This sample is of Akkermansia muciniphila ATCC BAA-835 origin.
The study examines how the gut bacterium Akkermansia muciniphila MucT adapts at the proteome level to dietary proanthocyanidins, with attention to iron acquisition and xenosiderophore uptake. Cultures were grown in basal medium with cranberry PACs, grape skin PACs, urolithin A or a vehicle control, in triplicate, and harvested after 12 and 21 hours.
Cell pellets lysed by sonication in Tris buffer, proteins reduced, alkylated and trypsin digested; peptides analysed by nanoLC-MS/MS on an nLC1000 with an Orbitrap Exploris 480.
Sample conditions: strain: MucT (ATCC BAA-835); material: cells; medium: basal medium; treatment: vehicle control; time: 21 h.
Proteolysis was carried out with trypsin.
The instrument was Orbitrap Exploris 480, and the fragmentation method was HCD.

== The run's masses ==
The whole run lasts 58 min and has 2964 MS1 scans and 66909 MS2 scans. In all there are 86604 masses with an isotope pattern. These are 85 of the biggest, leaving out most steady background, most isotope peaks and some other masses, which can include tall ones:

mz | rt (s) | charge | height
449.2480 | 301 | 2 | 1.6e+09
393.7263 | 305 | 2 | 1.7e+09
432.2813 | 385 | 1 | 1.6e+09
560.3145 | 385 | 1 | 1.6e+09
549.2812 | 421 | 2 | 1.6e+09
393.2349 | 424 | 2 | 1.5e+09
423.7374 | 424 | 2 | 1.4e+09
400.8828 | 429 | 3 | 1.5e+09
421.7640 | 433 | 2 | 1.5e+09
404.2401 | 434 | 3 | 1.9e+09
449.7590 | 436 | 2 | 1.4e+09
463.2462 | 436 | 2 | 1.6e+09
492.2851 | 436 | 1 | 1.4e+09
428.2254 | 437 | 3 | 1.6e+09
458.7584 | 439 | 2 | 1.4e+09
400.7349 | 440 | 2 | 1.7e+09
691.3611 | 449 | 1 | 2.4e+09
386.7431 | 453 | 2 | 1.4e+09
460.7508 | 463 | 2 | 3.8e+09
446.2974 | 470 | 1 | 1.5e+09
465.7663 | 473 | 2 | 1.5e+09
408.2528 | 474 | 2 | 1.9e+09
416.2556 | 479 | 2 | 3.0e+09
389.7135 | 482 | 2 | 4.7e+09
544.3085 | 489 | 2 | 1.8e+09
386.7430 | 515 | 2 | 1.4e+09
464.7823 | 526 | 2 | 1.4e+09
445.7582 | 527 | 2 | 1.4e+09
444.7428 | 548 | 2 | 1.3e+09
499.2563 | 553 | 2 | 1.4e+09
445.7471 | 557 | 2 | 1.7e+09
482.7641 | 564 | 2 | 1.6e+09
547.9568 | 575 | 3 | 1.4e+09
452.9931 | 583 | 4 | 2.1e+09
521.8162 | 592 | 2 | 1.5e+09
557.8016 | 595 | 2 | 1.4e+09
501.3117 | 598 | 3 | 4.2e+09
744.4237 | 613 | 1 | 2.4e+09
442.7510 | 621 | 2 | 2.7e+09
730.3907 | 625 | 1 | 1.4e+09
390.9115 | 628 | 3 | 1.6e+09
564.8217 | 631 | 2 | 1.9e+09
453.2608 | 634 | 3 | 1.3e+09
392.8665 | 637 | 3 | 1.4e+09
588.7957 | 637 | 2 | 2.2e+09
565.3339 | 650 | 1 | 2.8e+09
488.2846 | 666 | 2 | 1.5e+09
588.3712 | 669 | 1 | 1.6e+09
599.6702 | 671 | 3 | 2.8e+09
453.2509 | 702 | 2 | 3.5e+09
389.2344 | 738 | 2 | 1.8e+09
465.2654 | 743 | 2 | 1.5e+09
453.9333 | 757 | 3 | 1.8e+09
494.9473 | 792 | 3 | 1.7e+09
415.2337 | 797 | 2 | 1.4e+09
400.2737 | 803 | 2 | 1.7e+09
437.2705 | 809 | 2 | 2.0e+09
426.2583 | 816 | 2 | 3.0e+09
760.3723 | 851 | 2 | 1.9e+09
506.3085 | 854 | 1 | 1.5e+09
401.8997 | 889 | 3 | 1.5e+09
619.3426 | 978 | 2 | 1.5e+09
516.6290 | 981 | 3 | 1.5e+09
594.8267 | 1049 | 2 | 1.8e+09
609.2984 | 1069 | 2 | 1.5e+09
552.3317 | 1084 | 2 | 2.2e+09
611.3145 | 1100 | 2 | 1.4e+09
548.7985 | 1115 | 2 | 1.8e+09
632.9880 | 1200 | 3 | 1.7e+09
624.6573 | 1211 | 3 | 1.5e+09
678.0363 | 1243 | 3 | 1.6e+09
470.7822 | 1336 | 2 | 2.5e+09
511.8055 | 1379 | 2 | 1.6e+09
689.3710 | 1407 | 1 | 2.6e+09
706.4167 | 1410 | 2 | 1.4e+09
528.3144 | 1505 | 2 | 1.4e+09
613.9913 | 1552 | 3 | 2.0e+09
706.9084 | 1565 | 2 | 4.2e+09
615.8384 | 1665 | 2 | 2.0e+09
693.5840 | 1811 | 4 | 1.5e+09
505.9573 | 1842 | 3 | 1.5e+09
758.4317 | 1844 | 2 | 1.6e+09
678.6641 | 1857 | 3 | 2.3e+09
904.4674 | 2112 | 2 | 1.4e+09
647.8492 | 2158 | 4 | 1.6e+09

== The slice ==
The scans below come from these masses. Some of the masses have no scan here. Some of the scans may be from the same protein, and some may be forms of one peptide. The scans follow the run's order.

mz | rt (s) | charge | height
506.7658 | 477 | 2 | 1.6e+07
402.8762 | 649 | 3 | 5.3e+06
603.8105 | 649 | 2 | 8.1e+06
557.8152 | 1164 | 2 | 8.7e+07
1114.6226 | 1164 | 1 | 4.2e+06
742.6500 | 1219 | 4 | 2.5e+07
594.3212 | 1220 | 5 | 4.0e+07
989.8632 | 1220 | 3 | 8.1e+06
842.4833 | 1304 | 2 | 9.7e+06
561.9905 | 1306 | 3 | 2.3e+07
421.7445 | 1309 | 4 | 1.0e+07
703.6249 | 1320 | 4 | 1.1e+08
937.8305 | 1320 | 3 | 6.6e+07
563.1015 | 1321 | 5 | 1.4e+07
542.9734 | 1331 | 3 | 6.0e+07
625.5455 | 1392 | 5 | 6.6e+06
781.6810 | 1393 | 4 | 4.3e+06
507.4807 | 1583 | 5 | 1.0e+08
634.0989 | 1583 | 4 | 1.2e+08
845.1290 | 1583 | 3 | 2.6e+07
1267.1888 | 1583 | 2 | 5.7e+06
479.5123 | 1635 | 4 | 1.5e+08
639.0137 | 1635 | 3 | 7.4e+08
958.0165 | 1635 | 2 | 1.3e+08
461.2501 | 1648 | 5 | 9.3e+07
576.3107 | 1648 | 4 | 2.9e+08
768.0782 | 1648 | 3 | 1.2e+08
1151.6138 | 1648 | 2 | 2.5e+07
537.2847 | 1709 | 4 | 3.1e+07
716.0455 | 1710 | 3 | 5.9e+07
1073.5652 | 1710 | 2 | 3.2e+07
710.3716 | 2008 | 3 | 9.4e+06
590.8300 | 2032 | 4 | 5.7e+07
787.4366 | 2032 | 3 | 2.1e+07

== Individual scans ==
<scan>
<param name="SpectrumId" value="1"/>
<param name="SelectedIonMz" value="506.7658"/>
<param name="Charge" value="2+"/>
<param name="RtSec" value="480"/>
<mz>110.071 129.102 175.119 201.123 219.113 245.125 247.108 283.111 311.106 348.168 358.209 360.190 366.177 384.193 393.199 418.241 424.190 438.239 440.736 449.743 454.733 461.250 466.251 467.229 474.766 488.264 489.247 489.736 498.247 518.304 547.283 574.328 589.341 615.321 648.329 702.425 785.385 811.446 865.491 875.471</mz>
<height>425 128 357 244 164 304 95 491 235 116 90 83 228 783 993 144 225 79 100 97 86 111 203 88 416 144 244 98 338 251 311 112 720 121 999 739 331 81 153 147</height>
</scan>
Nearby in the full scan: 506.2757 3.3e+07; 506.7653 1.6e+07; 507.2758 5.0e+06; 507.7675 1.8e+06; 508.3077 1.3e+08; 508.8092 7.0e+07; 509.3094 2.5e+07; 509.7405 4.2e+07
Interpreted peaks: y6 702.425 | y5 589.341 | a2 283.111 | p-CH4SO++ 474.766 | p-NH3++ 498.247 | y4 518.304 | b2 311.106 | b3 424.190 | y7 865.491 | y1-H2O 129.102 | b2-CH4SO 247.108 | b3-CH4SO 360.190
Rank 1: M[Oxidation]YLASQRK
Estimated probability: 99%
Protein: Transcriptional regulator, DeoR family (Amuc_0468, B2UNT6)
Further peaks fit a co-eluting peptide: DIHTETAAR, charge 2, m/z 507.25; its peaks: y1 175.119 | b3 366.177 | y4 418.241 | y5 547.283 | y6 648.329 | y7 785.385

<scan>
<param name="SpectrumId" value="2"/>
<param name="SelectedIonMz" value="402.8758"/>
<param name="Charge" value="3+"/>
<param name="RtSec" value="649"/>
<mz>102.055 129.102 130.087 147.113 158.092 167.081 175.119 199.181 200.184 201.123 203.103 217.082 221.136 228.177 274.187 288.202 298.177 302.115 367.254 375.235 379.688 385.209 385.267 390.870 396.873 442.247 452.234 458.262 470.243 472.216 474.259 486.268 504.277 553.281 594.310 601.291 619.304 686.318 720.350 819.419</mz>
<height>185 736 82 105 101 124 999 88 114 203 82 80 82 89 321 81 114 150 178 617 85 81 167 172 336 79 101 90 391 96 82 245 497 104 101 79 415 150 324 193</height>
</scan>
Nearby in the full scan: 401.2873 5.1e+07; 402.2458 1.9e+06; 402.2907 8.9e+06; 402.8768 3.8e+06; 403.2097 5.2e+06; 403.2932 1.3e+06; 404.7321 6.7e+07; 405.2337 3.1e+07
Interpreted peaks: y1 175.119 | y3 375.235 | y4 504.277 | y5 619.304 | b4-NH3 470.243 | p-H2O+++ 396.873 | y6 720.350 | y2 274.187 | y4-H2O 486.268 | int VT 201.123 | y7 819.419 | imm(E) 102.055 | b6-NH3 686.318 | y1-NH3 158.092 | y8++ 474.259 | int TD 217.082 | y5-H2O 601.291
Rank 1: QMKVTDETVR
Estimated probability: 99%
Protein: Transcriptional regulator, DeoR family (Amuc_0468, B2UNT6)

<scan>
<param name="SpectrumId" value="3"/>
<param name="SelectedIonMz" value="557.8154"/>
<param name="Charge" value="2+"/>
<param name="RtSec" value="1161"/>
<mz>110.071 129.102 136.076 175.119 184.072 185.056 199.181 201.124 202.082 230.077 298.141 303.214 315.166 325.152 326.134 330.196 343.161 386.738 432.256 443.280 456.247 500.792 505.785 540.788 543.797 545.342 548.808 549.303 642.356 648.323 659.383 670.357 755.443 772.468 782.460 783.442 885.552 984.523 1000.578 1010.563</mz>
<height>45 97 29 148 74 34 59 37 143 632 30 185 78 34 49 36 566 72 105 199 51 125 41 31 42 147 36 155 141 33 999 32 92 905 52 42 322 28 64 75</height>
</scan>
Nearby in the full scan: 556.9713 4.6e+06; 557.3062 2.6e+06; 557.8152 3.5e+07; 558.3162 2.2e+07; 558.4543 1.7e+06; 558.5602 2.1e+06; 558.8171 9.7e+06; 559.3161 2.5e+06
Interpreted peaks: y5 659.383 | y6 772.468 | b2 230.077 | b3 343.161 | y7 885.552 | y7++ 443.280 | y2 303.214 | p-NH3++ 549.303 | y1 175.119 | y4 545.342 | a2 202.082 | y5-NH3 642.356 | y8++ 500.792 | y3 432.256 | y6-NH3 755.443 | a3 315.166 | y6++ 386.738 | y8 1000.578 | b4 456.247 | b3-NH3 326.134 | y5++ 330.196 | p-H2O++ 548.808 | b3-H2O 325.152
Rank 1: NDLINLEKR
Estimated probability: 99%
Protein: Transcriptional regulator, DeoR family (Amuc_0468, B2UNT6)

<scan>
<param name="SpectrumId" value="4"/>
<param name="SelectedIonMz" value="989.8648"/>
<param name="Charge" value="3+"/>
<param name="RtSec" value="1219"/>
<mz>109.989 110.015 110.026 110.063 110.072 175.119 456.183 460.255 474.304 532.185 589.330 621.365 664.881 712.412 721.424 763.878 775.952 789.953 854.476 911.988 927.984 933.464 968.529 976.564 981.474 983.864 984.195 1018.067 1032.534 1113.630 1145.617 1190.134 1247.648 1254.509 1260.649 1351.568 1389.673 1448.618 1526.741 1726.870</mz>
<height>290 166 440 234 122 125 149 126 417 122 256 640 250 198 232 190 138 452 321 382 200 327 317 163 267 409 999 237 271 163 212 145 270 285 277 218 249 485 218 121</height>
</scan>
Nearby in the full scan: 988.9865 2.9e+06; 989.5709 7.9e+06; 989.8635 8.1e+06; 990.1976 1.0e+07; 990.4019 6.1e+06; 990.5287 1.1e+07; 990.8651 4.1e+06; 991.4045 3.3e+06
Interpreted peaks: p-NH3+++ 984.195 | b12++ 621.365 | b15++ 789.953 | y4 474.304 | p-H2O+++ 983.864 | b17++ 911.988 | y8 933.464 | b16++ 854.476 | b18++ 968.529 | y11 1260.649 | y9 1032.534 | b23++ 1247.648 | y5 589.330 | b13++ 664.881 | b19++ 1018.067 | b14++ 721.424 | y13 1526.741 | y10 1145.617 | y16++ 927.984 | b14-H2O++ 712.412 | y13++ 763.878 | b11 1113.630 | b10 976.564 | b22++ 1190.134 | y1 175.119 | imm(H) 110.072 | y15 1726.870
Rank 1: RVHGGALALTHKSLHEDIVTQDDVSIR
Estimated probability: 99%
Protein: Transcriptional regulator, DeoR family (Amuc_0468, B2UNT6)
Further peaks fit a co-eluting peptide: GNNDMPPPPAPAQEEGDDE, charge 2, m/z 990.40; its peaks: b5 532.185 | y12 1254.509 | y13 1351.568 | y14 1448.618

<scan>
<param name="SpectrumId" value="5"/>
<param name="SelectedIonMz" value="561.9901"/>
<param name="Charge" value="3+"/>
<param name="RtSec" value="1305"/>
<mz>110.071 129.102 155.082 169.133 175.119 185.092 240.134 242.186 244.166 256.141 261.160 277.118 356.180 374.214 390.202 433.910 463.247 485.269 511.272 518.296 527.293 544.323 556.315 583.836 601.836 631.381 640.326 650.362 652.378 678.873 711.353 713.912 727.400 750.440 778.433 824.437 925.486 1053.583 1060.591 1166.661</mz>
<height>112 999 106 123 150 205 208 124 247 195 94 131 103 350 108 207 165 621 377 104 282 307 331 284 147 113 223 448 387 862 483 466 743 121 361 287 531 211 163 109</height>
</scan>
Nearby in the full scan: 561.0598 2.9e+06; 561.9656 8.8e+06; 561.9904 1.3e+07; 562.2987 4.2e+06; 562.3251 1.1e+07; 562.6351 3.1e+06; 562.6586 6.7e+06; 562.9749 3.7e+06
Interpreted peaks: y9 925.486 | y7 711.353 | y13++ 713.912 | y5 511.272 | y14++ 778.433 | y4 374.214 | p-NH3+++ 556.315 | y8 824.437 | y11++ 583.836 | y10++ 527.293 | y10 1053.583 | b2-H2O 240.134 | y5++ 256.141 | y9++ 463.247 | y1 175.119 | int EF 277.118 | int LK 242.186 | b5 631.381 | imm(H) 110.071 | y11 1166.661 | int EFI 390.202 | b4 518.296 | y7++ 356.180 | int FI 261.160
Rank 1: KEFILKTLAEHGAAR
Estimated probability: 99%
Protein: Transcriptional regulator, DeoR family (Amuc_0468, B2UNT6)

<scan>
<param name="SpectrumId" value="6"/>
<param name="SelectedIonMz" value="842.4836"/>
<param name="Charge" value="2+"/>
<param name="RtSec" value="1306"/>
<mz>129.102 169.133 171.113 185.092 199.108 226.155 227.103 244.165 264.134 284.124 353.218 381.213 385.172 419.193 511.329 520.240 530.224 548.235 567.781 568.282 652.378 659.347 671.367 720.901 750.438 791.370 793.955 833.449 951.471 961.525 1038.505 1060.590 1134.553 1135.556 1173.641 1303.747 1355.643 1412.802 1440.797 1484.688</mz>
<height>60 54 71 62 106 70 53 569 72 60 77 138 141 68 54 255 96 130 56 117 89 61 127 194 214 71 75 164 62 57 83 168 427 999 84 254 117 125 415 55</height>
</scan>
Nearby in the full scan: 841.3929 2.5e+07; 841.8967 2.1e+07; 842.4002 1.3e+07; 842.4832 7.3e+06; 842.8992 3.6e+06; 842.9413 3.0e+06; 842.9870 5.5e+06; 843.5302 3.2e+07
Interpreted peaks: no assignments
Rank 1: KEFILKTLAEHGAAR
Estimated probability: 60%
Protein: Transcriptional regulator, DeoR family (Amuc_0468, B2UNT6), if the peptide is right
Further peaks fit a co-eluting peptide: TPEGYPSGSFGPTTAGR, charge 2, m/z 841.39; its peaks: b2 199.108 | b4 385.172 | b5 548.235 | y7 659.347 | y12 1134.553

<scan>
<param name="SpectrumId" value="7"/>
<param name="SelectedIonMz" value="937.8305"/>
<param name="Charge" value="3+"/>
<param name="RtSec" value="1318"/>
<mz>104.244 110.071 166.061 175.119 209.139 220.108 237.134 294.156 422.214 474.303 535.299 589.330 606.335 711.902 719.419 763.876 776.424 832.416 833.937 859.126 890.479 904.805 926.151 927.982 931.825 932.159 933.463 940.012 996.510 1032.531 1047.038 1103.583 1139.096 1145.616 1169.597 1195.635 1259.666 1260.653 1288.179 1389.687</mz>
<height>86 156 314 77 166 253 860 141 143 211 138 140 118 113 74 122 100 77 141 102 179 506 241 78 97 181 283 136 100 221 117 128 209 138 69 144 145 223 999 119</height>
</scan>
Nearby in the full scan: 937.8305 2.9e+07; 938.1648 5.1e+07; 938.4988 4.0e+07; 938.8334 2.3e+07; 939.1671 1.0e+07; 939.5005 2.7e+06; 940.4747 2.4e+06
Against scan 4, this peptide measures about 156.10 Da lighter. Recurring here: scan 4's y4, y5, y8, y9, y10, y11, y13++ and y16++. Shifted by that mass, divided by the ion's charge: scan 4's b15++ to 711.902 (b14++ here), b16++ to 776.424 (b15++ here), b17++ to 833.937 (b16++ here), b18++ to 890.479 (b17++ here), b19++ to 940.012 (b18++ here).
Interpreted peaks: y24++ 1288.179 | b2 237.134 | y25+++ 904.805 | y8 933.463 | y11 1260.653 | y9 1032.531 | y4 474.303 | y20++ 1139.096 | p-NH3+++ 932.159 | b17++ 890.479 | a2 209.139 | imm(H) 110.071 | y23++ 1259.666 | y21++ 1195.635 | b5 422.214 | b16++ 833.937 | b3 294.156 | y5 589.330 | b6 535.299 | y10 1145.616 | b18++ 940.012 | y19++ 1103.583 | y13++ 763.876 | y12 1389.687 | b7 606.335 | y18++ 1047.038 | b14++ 711.902 | y24+++ 859.126 | b15++ 776.424 | y17++ 996.510 | p-H2O+++ 931.825 | y16++ 927.982 | y1 175.119 | y7 832.416 | b8 719.419 | b22++ 1169.597
Rank 1: VHGGALALTHKSLHEDIVTQDDVSIR
Estimated probability: 99%
Protein: Transcriptional regulator, DeoR family (Amuc_0468, B2UNT6)

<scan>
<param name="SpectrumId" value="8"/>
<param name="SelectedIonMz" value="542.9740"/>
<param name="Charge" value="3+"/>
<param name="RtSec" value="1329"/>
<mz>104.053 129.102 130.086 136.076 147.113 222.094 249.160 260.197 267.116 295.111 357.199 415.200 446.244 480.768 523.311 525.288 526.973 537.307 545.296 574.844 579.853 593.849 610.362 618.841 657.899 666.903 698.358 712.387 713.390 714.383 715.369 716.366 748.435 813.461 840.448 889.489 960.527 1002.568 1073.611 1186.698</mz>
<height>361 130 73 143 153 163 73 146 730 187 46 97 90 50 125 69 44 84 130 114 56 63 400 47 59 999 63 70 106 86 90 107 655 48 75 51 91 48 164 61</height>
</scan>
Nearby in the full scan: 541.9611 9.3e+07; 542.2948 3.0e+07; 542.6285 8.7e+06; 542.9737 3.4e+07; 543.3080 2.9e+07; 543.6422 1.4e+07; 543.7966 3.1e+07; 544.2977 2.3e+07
Interpreted peaks: y11++ 666.903 | a2 267.116 | y12++ 748.435 | y10++ 610.362 | imm(M) 104.053 | b2 295.111 | y1 147.113 | y2 260.197 | imm(Y) 136.076 | y1-H2O 129.102 | y9++ 574.844 | y1-NH3 130.086 | y11-H2O++ 657.899
Rank 1: MYLASQRKEFILK
Estimated probability: 99%
Protein: Transcriptional regulator, DeoR family (Amuc_0468, B2UNT6)

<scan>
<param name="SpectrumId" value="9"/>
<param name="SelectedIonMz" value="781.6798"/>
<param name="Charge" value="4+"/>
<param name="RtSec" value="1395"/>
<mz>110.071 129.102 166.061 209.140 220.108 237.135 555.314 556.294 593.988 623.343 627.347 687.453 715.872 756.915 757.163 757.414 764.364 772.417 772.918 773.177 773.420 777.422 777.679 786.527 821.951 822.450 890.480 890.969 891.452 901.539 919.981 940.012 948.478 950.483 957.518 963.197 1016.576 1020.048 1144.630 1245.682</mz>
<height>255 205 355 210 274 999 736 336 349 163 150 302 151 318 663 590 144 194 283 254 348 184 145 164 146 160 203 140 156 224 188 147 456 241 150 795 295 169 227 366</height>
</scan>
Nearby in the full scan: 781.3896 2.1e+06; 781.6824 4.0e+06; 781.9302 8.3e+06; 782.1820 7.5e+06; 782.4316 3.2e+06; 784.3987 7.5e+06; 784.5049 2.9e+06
Against scan 7, this peptide measures about 312.22 Da heavier. The peaks in common include scan 7's b2, b17++ and b18++. Shifted by that mass, divided by the ion's charge: scan 7's y4 to 786.527 (y7 here), y5 to 901.539 (y8 here), y7 to 1144.630 (y10 here), y8 to 1245.682 (y11 here), y13++ to 919.981 (y16++ here).
Interpreted peaks: b2 237.135 | y27+++ 963.197 | y28++++ isotope 757.163 | y28++++ 2nd isotope 757.414 | y11 1245.682 | b17+++ 593.988 | b16+++ 556.294 | y28++++ 756.915 | y6 687.453 | y9 1016.576 | imm(H) 110.071 | y10 1144.630 | y8 901.539 | a2 209.140 | y1-H2O 129.102 | b17++ 890.480 | y16++ 919.981 | p-NH3++++ 777.422 | y18++ 1020.048 | y7 786.527 | y11++ 623.343 | b10 957.518 | b18++ 940.012 | p-NH3++++ isotope 777.679
Rank 1: VHGGALALTHKSLHEDIVTQDDVSIRIAK
Estimated probability: 90%
Protein: Transcriptional regulator, DeoR family (Amuc_0468, B2UNT6)

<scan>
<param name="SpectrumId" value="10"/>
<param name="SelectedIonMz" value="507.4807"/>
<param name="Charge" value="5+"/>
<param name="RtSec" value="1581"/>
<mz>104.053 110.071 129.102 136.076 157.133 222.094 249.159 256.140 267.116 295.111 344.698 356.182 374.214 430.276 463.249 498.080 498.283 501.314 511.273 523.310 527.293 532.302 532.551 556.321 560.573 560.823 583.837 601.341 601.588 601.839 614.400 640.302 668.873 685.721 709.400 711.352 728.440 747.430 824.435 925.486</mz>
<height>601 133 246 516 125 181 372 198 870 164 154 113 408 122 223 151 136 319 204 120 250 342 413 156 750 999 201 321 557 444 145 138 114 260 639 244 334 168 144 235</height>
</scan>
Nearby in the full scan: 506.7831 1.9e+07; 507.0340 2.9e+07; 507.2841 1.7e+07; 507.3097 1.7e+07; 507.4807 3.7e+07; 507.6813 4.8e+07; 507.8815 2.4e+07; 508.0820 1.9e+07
Relative to scan 5, the neutral mass is about 849.42 Da heavier. Shared peaks include scan 5's y5++, y7, y7++, y8, y9, y9++, y10++ and y11++.
Interpreted peaks: a2 267.116 | y19+++ 709.400 | imm(M) 104.053 | imm(Y) 136.076 | y4 374.214 | y18+++ 685.721 | y10++ 527.293 | y7 711.352 | y9 925.486 | y9++ 463.249 | y5 511.273 | y11++ 583.837 | y5++ 256.140 | b2 295.111 | y8 824.435 | imm(H) 110.071 | y7++ 356.182
Rank 1: MYLASQRKEFILKTLAEHGAAR
Estimated probability: 90%
Protein: Transcriptional regulator, DeoR family (Amuc_0468, B2UNT6)
Further peaks fit a co-eluting peptide: ATINLALAAR, charge 2, m/z 507.31; its peaks: y4 430.276 | y5 501.314 | y6 614.400 | y7 728.440

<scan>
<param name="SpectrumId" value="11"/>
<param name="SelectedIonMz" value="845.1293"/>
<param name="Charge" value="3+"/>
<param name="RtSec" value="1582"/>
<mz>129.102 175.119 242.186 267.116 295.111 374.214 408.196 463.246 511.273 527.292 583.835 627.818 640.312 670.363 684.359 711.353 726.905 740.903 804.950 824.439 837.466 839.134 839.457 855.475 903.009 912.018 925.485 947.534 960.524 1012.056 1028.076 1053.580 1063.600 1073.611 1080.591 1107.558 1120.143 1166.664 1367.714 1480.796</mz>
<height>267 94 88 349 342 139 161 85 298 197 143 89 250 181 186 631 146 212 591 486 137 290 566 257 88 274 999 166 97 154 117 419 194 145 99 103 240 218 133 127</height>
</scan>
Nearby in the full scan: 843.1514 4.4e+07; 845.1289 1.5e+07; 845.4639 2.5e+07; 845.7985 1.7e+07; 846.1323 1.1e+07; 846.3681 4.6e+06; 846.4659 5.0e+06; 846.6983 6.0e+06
The same neutral mass as scan 10, in a different charge state and at about the same time. Shared peaks include that scan's y4, y5, y7, y8, y9, y9++, y10++ and y11++.
Interpreted peaks: y9 925.485 | y7 711.353 | b13++ 804.950 | p-NH3+++ 839.457 | y8 824.439 | y10 1053.580 | a2 267.116 | b2 295.111 | y5 511.273 | b15++ 912.018 | b14++ 855.475 | y6 640.312 | y20++ 1120.143 | y11 1166.664 | b12++ 740.903 | y10++ 527.292 | y19++ 1063.600 | b11++ 684.359 | b16++ 947.534 | b3 408.196 | b17++ 1012.056 | y11++ 583.835 | y4 374.214 | b11 1367.714 | b12 1480.796 | y18++ 1028.076 | b9 1107.558 | b18++ 1080.591 | y1 175.119 | b10++ 627.818 | b15-H2O++ 903.009 | int LK 242.186 | y9++ 463.246
Rank 1: MYLASQRKEFILKTLAEHGAAR
Estimated probability: 99%
Protein: Transcriptional regulator, DeoR family (Amuc_0468, B2UNT6)

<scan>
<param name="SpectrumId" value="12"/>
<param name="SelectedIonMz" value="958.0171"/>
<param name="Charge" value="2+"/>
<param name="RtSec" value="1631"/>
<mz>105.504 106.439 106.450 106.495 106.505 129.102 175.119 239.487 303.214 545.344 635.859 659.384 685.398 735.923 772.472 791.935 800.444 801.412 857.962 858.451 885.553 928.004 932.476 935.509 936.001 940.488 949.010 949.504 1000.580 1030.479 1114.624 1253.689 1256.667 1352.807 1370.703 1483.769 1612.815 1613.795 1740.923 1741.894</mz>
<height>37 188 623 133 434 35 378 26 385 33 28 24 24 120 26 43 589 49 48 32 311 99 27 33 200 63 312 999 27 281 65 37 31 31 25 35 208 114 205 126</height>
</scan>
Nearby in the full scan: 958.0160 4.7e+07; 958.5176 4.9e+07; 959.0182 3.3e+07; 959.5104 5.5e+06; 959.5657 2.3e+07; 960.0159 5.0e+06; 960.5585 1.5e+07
Against scan 3, this peptide measures about 800.40 Da heavier. Recurring here: that scan's y1, y2, y4, y5, y6, y7 and y8. Shifted by that mass: that scan's b2 to 1030.479 (b9 here), b4 to 1256.667 (b11 here).
Interpreted peaks: p-NH3++ 949.504 | y13++ 800.444 | y2 303.214 | y1 175.119 | p-H2O++ 949.010 | y7 885.553 | b9 1030.479 | b14 1612.815 | b15 1740.923 | y12++ 735.923 | y9 1114.624 | b7 801.412 | y14++ 857.962 | y13-NH3++ 791.935 | y10-NH3 1253.689 | b13 1483.769 | y4 545.344 | b11 1256.667 | y10++ 635.859 | y8 1000.580 | y6 772.472 | b12 1370.703 | y11++ 685.398 | y5 659.384
Rank 1: VTDETVRNDLINLEKR
Estimated probability: 99%
Protein: Transcriptional regulator, DeoR family (Amuc_0468, B2UNT6)

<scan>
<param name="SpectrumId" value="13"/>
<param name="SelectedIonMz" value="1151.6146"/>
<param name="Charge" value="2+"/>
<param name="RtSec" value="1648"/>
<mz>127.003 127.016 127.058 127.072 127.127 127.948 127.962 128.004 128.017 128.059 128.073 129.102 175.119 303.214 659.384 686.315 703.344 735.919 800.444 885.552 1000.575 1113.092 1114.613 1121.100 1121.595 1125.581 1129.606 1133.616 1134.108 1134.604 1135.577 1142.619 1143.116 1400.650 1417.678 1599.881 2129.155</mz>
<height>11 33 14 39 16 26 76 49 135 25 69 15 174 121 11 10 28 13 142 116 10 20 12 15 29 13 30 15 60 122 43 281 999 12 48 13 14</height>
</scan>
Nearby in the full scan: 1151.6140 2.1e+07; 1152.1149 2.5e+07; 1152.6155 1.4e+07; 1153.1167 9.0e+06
Compared with scan 12, this peptide measures about 387.19 Da heavier. Recurring here: that scan's y1, y2, y5, y7, y8, y9, y12++ and y13++. Shifted by that mass: that scan's b9 to 1417.678 (b12 here).
Interpreted peaks: y1 175.119 | y13++ 800.444 | y2 303.214 | y7 885.552 | b12 1417.678 | b6 703.344 | y12++ 735.919 | y13 1599.881 | y9 1114.613 | b12-NH3 1400.650 | y5 659.384 | b6-NH3 686.315 | y8 1000.575
Rank 1: QMKVTDETVRNDLINLEKR
Estimated probability: 90%
Protein: Transcriptional regulator, DeoR family (Amuc_0468, B2UNT6)

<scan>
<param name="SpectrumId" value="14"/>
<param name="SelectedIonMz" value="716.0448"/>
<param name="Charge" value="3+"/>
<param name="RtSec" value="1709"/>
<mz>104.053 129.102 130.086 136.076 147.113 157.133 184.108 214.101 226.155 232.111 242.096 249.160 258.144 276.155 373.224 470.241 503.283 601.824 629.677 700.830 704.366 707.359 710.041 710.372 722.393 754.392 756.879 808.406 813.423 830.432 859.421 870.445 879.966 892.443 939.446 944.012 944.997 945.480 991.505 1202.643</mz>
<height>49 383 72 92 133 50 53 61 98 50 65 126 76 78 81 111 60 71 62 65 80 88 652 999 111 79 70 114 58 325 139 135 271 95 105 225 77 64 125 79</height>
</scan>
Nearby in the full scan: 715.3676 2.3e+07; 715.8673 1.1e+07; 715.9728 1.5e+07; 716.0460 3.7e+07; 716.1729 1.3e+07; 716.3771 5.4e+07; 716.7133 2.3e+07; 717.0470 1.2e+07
Against scan 13, the neutral mass is about 156.10 Da lighter. Shifted by that mass, divided by the ion's charge: that scan's y2 to 147.113 (y1 here), y5 to 503.283 (y4 here), y13++ to 722.393 (y12++ here).
Interpreted peaks: p-NH3+++ 710.372 | p-H2O+++ 710.041 | y1-H2O 129.102 | y14++ 830.432 | y15++ 879.966 | y16++ 944.012 | b15-H2O++ 870.445 | y1 147.113 | b17-H2O++ 991.505 | y12++ 722.393 | b4-NH3 470.241 | y2 276.155 | y2-H2O 258.144 | y1-NH3 130.086 | b13-H2O++ 756.879 | b12-NH3++ 700.830 | b2-H2O 242.096 | y16+++ 629.677 | y4 503.283 | b14-H2O++ 813.423 | a2 232.111 | imm(M) 104.053
Rank 1: QMKVTDETVRNDLINLEK
Estimated probability: 90%
Protein: Transcriptional regulator, DeoR family (Amuc_0468, B2UNT6)

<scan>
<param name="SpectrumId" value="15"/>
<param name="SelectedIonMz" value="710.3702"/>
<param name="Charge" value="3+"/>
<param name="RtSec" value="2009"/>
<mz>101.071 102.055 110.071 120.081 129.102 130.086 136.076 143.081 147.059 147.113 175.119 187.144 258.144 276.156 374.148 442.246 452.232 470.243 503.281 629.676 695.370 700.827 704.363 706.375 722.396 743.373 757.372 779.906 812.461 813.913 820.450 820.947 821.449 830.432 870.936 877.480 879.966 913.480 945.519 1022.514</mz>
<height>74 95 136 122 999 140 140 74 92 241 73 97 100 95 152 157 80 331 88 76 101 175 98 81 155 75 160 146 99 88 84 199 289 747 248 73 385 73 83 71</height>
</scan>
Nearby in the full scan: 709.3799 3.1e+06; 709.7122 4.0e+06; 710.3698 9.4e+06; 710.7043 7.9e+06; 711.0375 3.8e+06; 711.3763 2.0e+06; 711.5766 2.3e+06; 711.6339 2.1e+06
Relative to scan 14, this peptide measures about 17.02 Da lighter. Shared peaks include scan 14's y1, y2, y4, y12++, y14++, y15++ and y16+++.
Interpreted peaks: y1-H2O 129.102 | y14++ 830.432 | y15++ 879.966 | b4 470.243 | b15++ 870.936 | y1 147.113 | b12++ 700.827 | b13++ 757.372 | a4 442.246 | y12++ 722.396 | y13++ 779.906 | y1-NH3 130.086 | y2-H2O 258.144 | p-H2O+++ 704.363 | imm(E) 102.055 | y2 276.156 | y4 503.281 | b14++ 813.913 | b4-H2O 452.232 | y16+++ 629.676 | imm(Q) 101.071
Rank 1: [Gln->pyro-Glu]-QMKVTDETVRNDLINLEK
Estimated probability: 99%
Protein: Transcriptional regulator, DeoR family (Amuc_0468, B2UNT6)

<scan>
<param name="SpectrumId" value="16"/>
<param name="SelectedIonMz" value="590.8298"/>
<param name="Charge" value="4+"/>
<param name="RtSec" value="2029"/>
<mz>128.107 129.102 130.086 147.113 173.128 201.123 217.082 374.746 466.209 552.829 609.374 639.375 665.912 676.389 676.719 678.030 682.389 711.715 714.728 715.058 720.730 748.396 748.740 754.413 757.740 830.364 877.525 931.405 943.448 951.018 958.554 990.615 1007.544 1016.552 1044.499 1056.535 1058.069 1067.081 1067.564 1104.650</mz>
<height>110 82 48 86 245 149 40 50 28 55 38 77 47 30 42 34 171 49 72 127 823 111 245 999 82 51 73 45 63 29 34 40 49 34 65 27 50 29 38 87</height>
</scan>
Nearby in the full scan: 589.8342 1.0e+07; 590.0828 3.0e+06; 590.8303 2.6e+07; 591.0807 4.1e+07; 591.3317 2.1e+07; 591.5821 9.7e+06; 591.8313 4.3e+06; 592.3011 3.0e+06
Compared with scan 12, the neutral mass is about 445.27 Da heavier. Moved by the same mass, divided by the ion's charge: that scan's y4 to 990.615 (y8 here), y5 to 1104.650 (y9 here), y12++ to 958.554 (y16++ here).
Interpreted peaks: y19+++ 754.413 | y18+++ 720.730 | a2 173.128 | y17+++ 682.389 | b2 201.123 | y9 1104.650 | y1 147.113 | y1-H2O 129.102 | y16+++ 639.375 | y7 877.525 | y9++ 552.829 | y6++ 374.746 | y1-NH3 130.086 | y11++ 665.912 | y8 990.615 | int TD 217.082 | y10++ 609.374 | y16++ 958.554
Rank 1: VTDETVRNDLINLEKRGFLK
Estimated probability: 99%
Protein: Transcriptional regulator, DeoR family (Amuc_0468, B2UNT6)

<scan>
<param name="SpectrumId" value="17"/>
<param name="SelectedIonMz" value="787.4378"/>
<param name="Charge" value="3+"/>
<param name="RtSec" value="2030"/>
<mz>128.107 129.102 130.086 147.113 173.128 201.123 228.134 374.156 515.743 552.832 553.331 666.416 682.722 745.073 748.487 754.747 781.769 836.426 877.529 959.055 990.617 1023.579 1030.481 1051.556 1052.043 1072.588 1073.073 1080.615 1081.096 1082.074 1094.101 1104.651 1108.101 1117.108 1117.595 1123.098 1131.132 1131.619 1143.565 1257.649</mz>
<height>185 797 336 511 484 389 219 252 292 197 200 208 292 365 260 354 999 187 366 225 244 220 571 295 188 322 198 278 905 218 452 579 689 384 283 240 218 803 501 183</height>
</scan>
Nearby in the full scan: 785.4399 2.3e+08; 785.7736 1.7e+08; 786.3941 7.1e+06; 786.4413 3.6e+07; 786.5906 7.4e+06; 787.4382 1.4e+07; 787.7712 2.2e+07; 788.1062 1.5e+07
Same neutral mass as scan 16, at another charge and at about the same time. The peaks in common include that scan's b2, y1, y7, y8, y9 and y9++.
Interpreted peaks: p-NH3+++ 781.769 | y1-H2O 129.102 | y9 1104.651 | b9 1030.481 | y1 147.113 | b10 1143.565 | a2 173.128 | b2 201.123 | y7 877.529 | y1-NH3 130.086 | b9++ 515.743 | y6 748.487 | y8 990.617 | y9++ isotope 553.331 | y9++ 552.832
Rank 1: VTDETVRNDLINLEKRGFLK
Estimated probability: 90%
Protein: Transcriptional regulator, DeoR family (Amuc_0468, B2UNT6)

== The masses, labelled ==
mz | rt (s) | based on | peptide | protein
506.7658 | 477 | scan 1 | M[Oxidation]YLASQRK | Transcriptional regulator, DeoR family (B2UNT6)
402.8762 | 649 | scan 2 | QMKVTDETVR | Transcriptional regulator, DeoR family (B2UNT6)
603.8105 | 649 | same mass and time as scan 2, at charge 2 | QMKVTDETVR | Transcriptional regulator, DeoR family (B2UNT6)
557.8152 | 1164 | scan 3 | NDLINLEKR | Transcriptional regulator, DeoR family (B2UNT6)
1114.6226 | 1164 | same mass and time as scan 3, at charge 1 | NDLINLEKR | Transcriptional regulator, DeoR family (B2UNT6)
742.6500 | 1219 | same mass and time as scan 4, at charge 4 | RVHGGALALTHKSLHEDIVTQDDVSIR | Transcriptional regulator, DeoR family (B2UNT6)
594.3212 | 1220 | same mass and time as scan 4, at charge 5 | RVHGGALALTHKSLHEDIVTQDDVSIR | Transcriptional regulator, DeoR family (B2UNT6)
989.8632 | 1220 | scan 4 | RVHGGALALTHKSLHEDIVTQDDVSIR | Transcriptional regulator, DeoR family (B2UNT6)
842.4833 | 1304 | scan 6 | KEFILKTLAEHGAAR (uncertain) | Transcriptional regulator, DeoR family (B2UNT6), if the peptide is right
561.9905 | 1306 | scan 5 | KEFILKTLAEHGAAR | Transcriptional regulator, DeoR family (B2UNT6)
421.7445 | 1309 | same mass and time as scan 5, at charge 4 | KEFILKTLAEHGAAR | Transcriptional regulator, DeoR family (B2UNT6)
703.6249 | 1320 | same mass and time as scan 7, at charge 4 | VHGGALALTHKSLHEDIVTQDDVSIR | Transcriptional regulator, DeoR family (B2UNT6)
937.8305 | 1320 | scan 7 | VHGGALALTHKSLHEDIVTQDDVSIR | Transcriptional regulator, DeoR family (B2UNT6)
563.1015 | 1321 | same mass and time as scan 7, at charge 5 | VHGGALALTHKSLHEDIVTQDDVSIR | Transcriptional regulator, DeoR family (B2UNT6)
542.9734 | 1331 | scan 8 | MYLASQRKEFILK | Transcriptional regulator, DeoR family (B2UNT6)
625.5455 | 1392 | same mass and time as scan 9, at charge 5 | VHGGALALTHKSLHEDIVTQDDVSIRIAK | Transcriptional regulator, DeoR family (B2UNT6)
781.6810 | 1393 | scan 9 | VHGGALALTHKSLHEDIVTQDDVSIRIAK | Transcriptional regulator, DeoR family (B2UNT6)
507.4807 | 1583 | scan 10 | MYLASQRKEFILKTLAEHGAAR | Transcriptional regulator, DeoR family (B2UNT6)
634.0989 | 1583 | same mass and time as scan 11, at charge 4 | MYLASQRKEFILKTLAEHGAAR | Transcriptional regulator, DeoR family (B2UNT6)
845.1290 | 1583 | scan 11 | MYLASQRKEFILKTLAEHGAAR | Transcriptional regulator, DeoR family (B2UNT6)
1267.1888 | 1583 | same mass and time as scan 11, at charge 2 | MYLASQRKEFILKTLAEHGAAR | Transcriptional regulator, DeoR family (B2UNT6)
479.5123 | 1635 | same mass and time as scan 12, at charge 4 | VTDETVRNDLINLEKR | Transcriptional regulator, DeoR family (B2UNT6)
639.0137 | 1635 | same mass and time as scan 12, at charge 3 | VTDETVRNDLINLEKR | Transcriptional regulator, DeoR family (B2UNT6)
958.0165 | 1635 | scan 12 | VTDETVRNDLINLEKR | Transcriptional regulator, DeoR family (B2UNT6)
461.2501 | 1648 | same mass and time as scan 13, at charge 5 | QMKVTDETVRNDLINLEKR | Transcriptional regulator, DeoR family (B2UNT6)
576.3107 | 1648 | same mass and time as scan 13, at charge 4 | QMKVTDETVRNDLINLEKR | Transcriptional regulator, DeoR family (B2UNT6)
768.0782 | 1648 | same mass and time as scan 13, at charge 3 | QMKVTDETVRNDLINLEKR | Transcriptional regulator, DeoR family (B2UNT6)
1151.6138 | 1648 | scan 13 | QMKVTDETVRNDLINLEKR | Transcriptional regulator, DeoR family (B2UNT6)
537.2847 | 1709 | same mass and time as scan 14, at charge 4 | QMKVTDETVRNDLINLEK | Transcriptional regulator, DeoR family (B2UNT6)
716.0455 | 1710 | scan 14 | QMKVTDETVRNDLINLEK | Transcriptional regulator, DeoR family (B2UNT6)
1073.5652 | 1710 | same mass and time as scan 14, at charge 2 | QMKVTDETVRNDLINLEK | Transcriptional regulator, DeoR family (B2UNT6)
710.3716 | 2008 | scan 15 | [Gln->pyro-Glu]-QMKVTDETVRNDLINLEK | Transcriptional regulator, DeoR family (B2UNT6)
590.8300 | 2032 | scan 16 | VTDETVRNDLINLEKRGFLK | Transcriptional regulator, DeoR family (B2UNT6)
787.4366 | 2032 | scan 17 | VTDETVRNDLINLEKRGFLK | Transcriptional regulator, DeoR family (B2UNT6)

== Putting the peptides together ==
- Scans 1, 2, 3, 4, 5, 7, 8, 9, 10, 11, 12, 13, 14, 15, 16 and 17: 13 peptides of Transcriptional regulator, DeoR family (Amuc_0468, B2UNT6). These scans cover residues 1-22 and 29-81 of its 249 residues. Scan 6 may belong here too.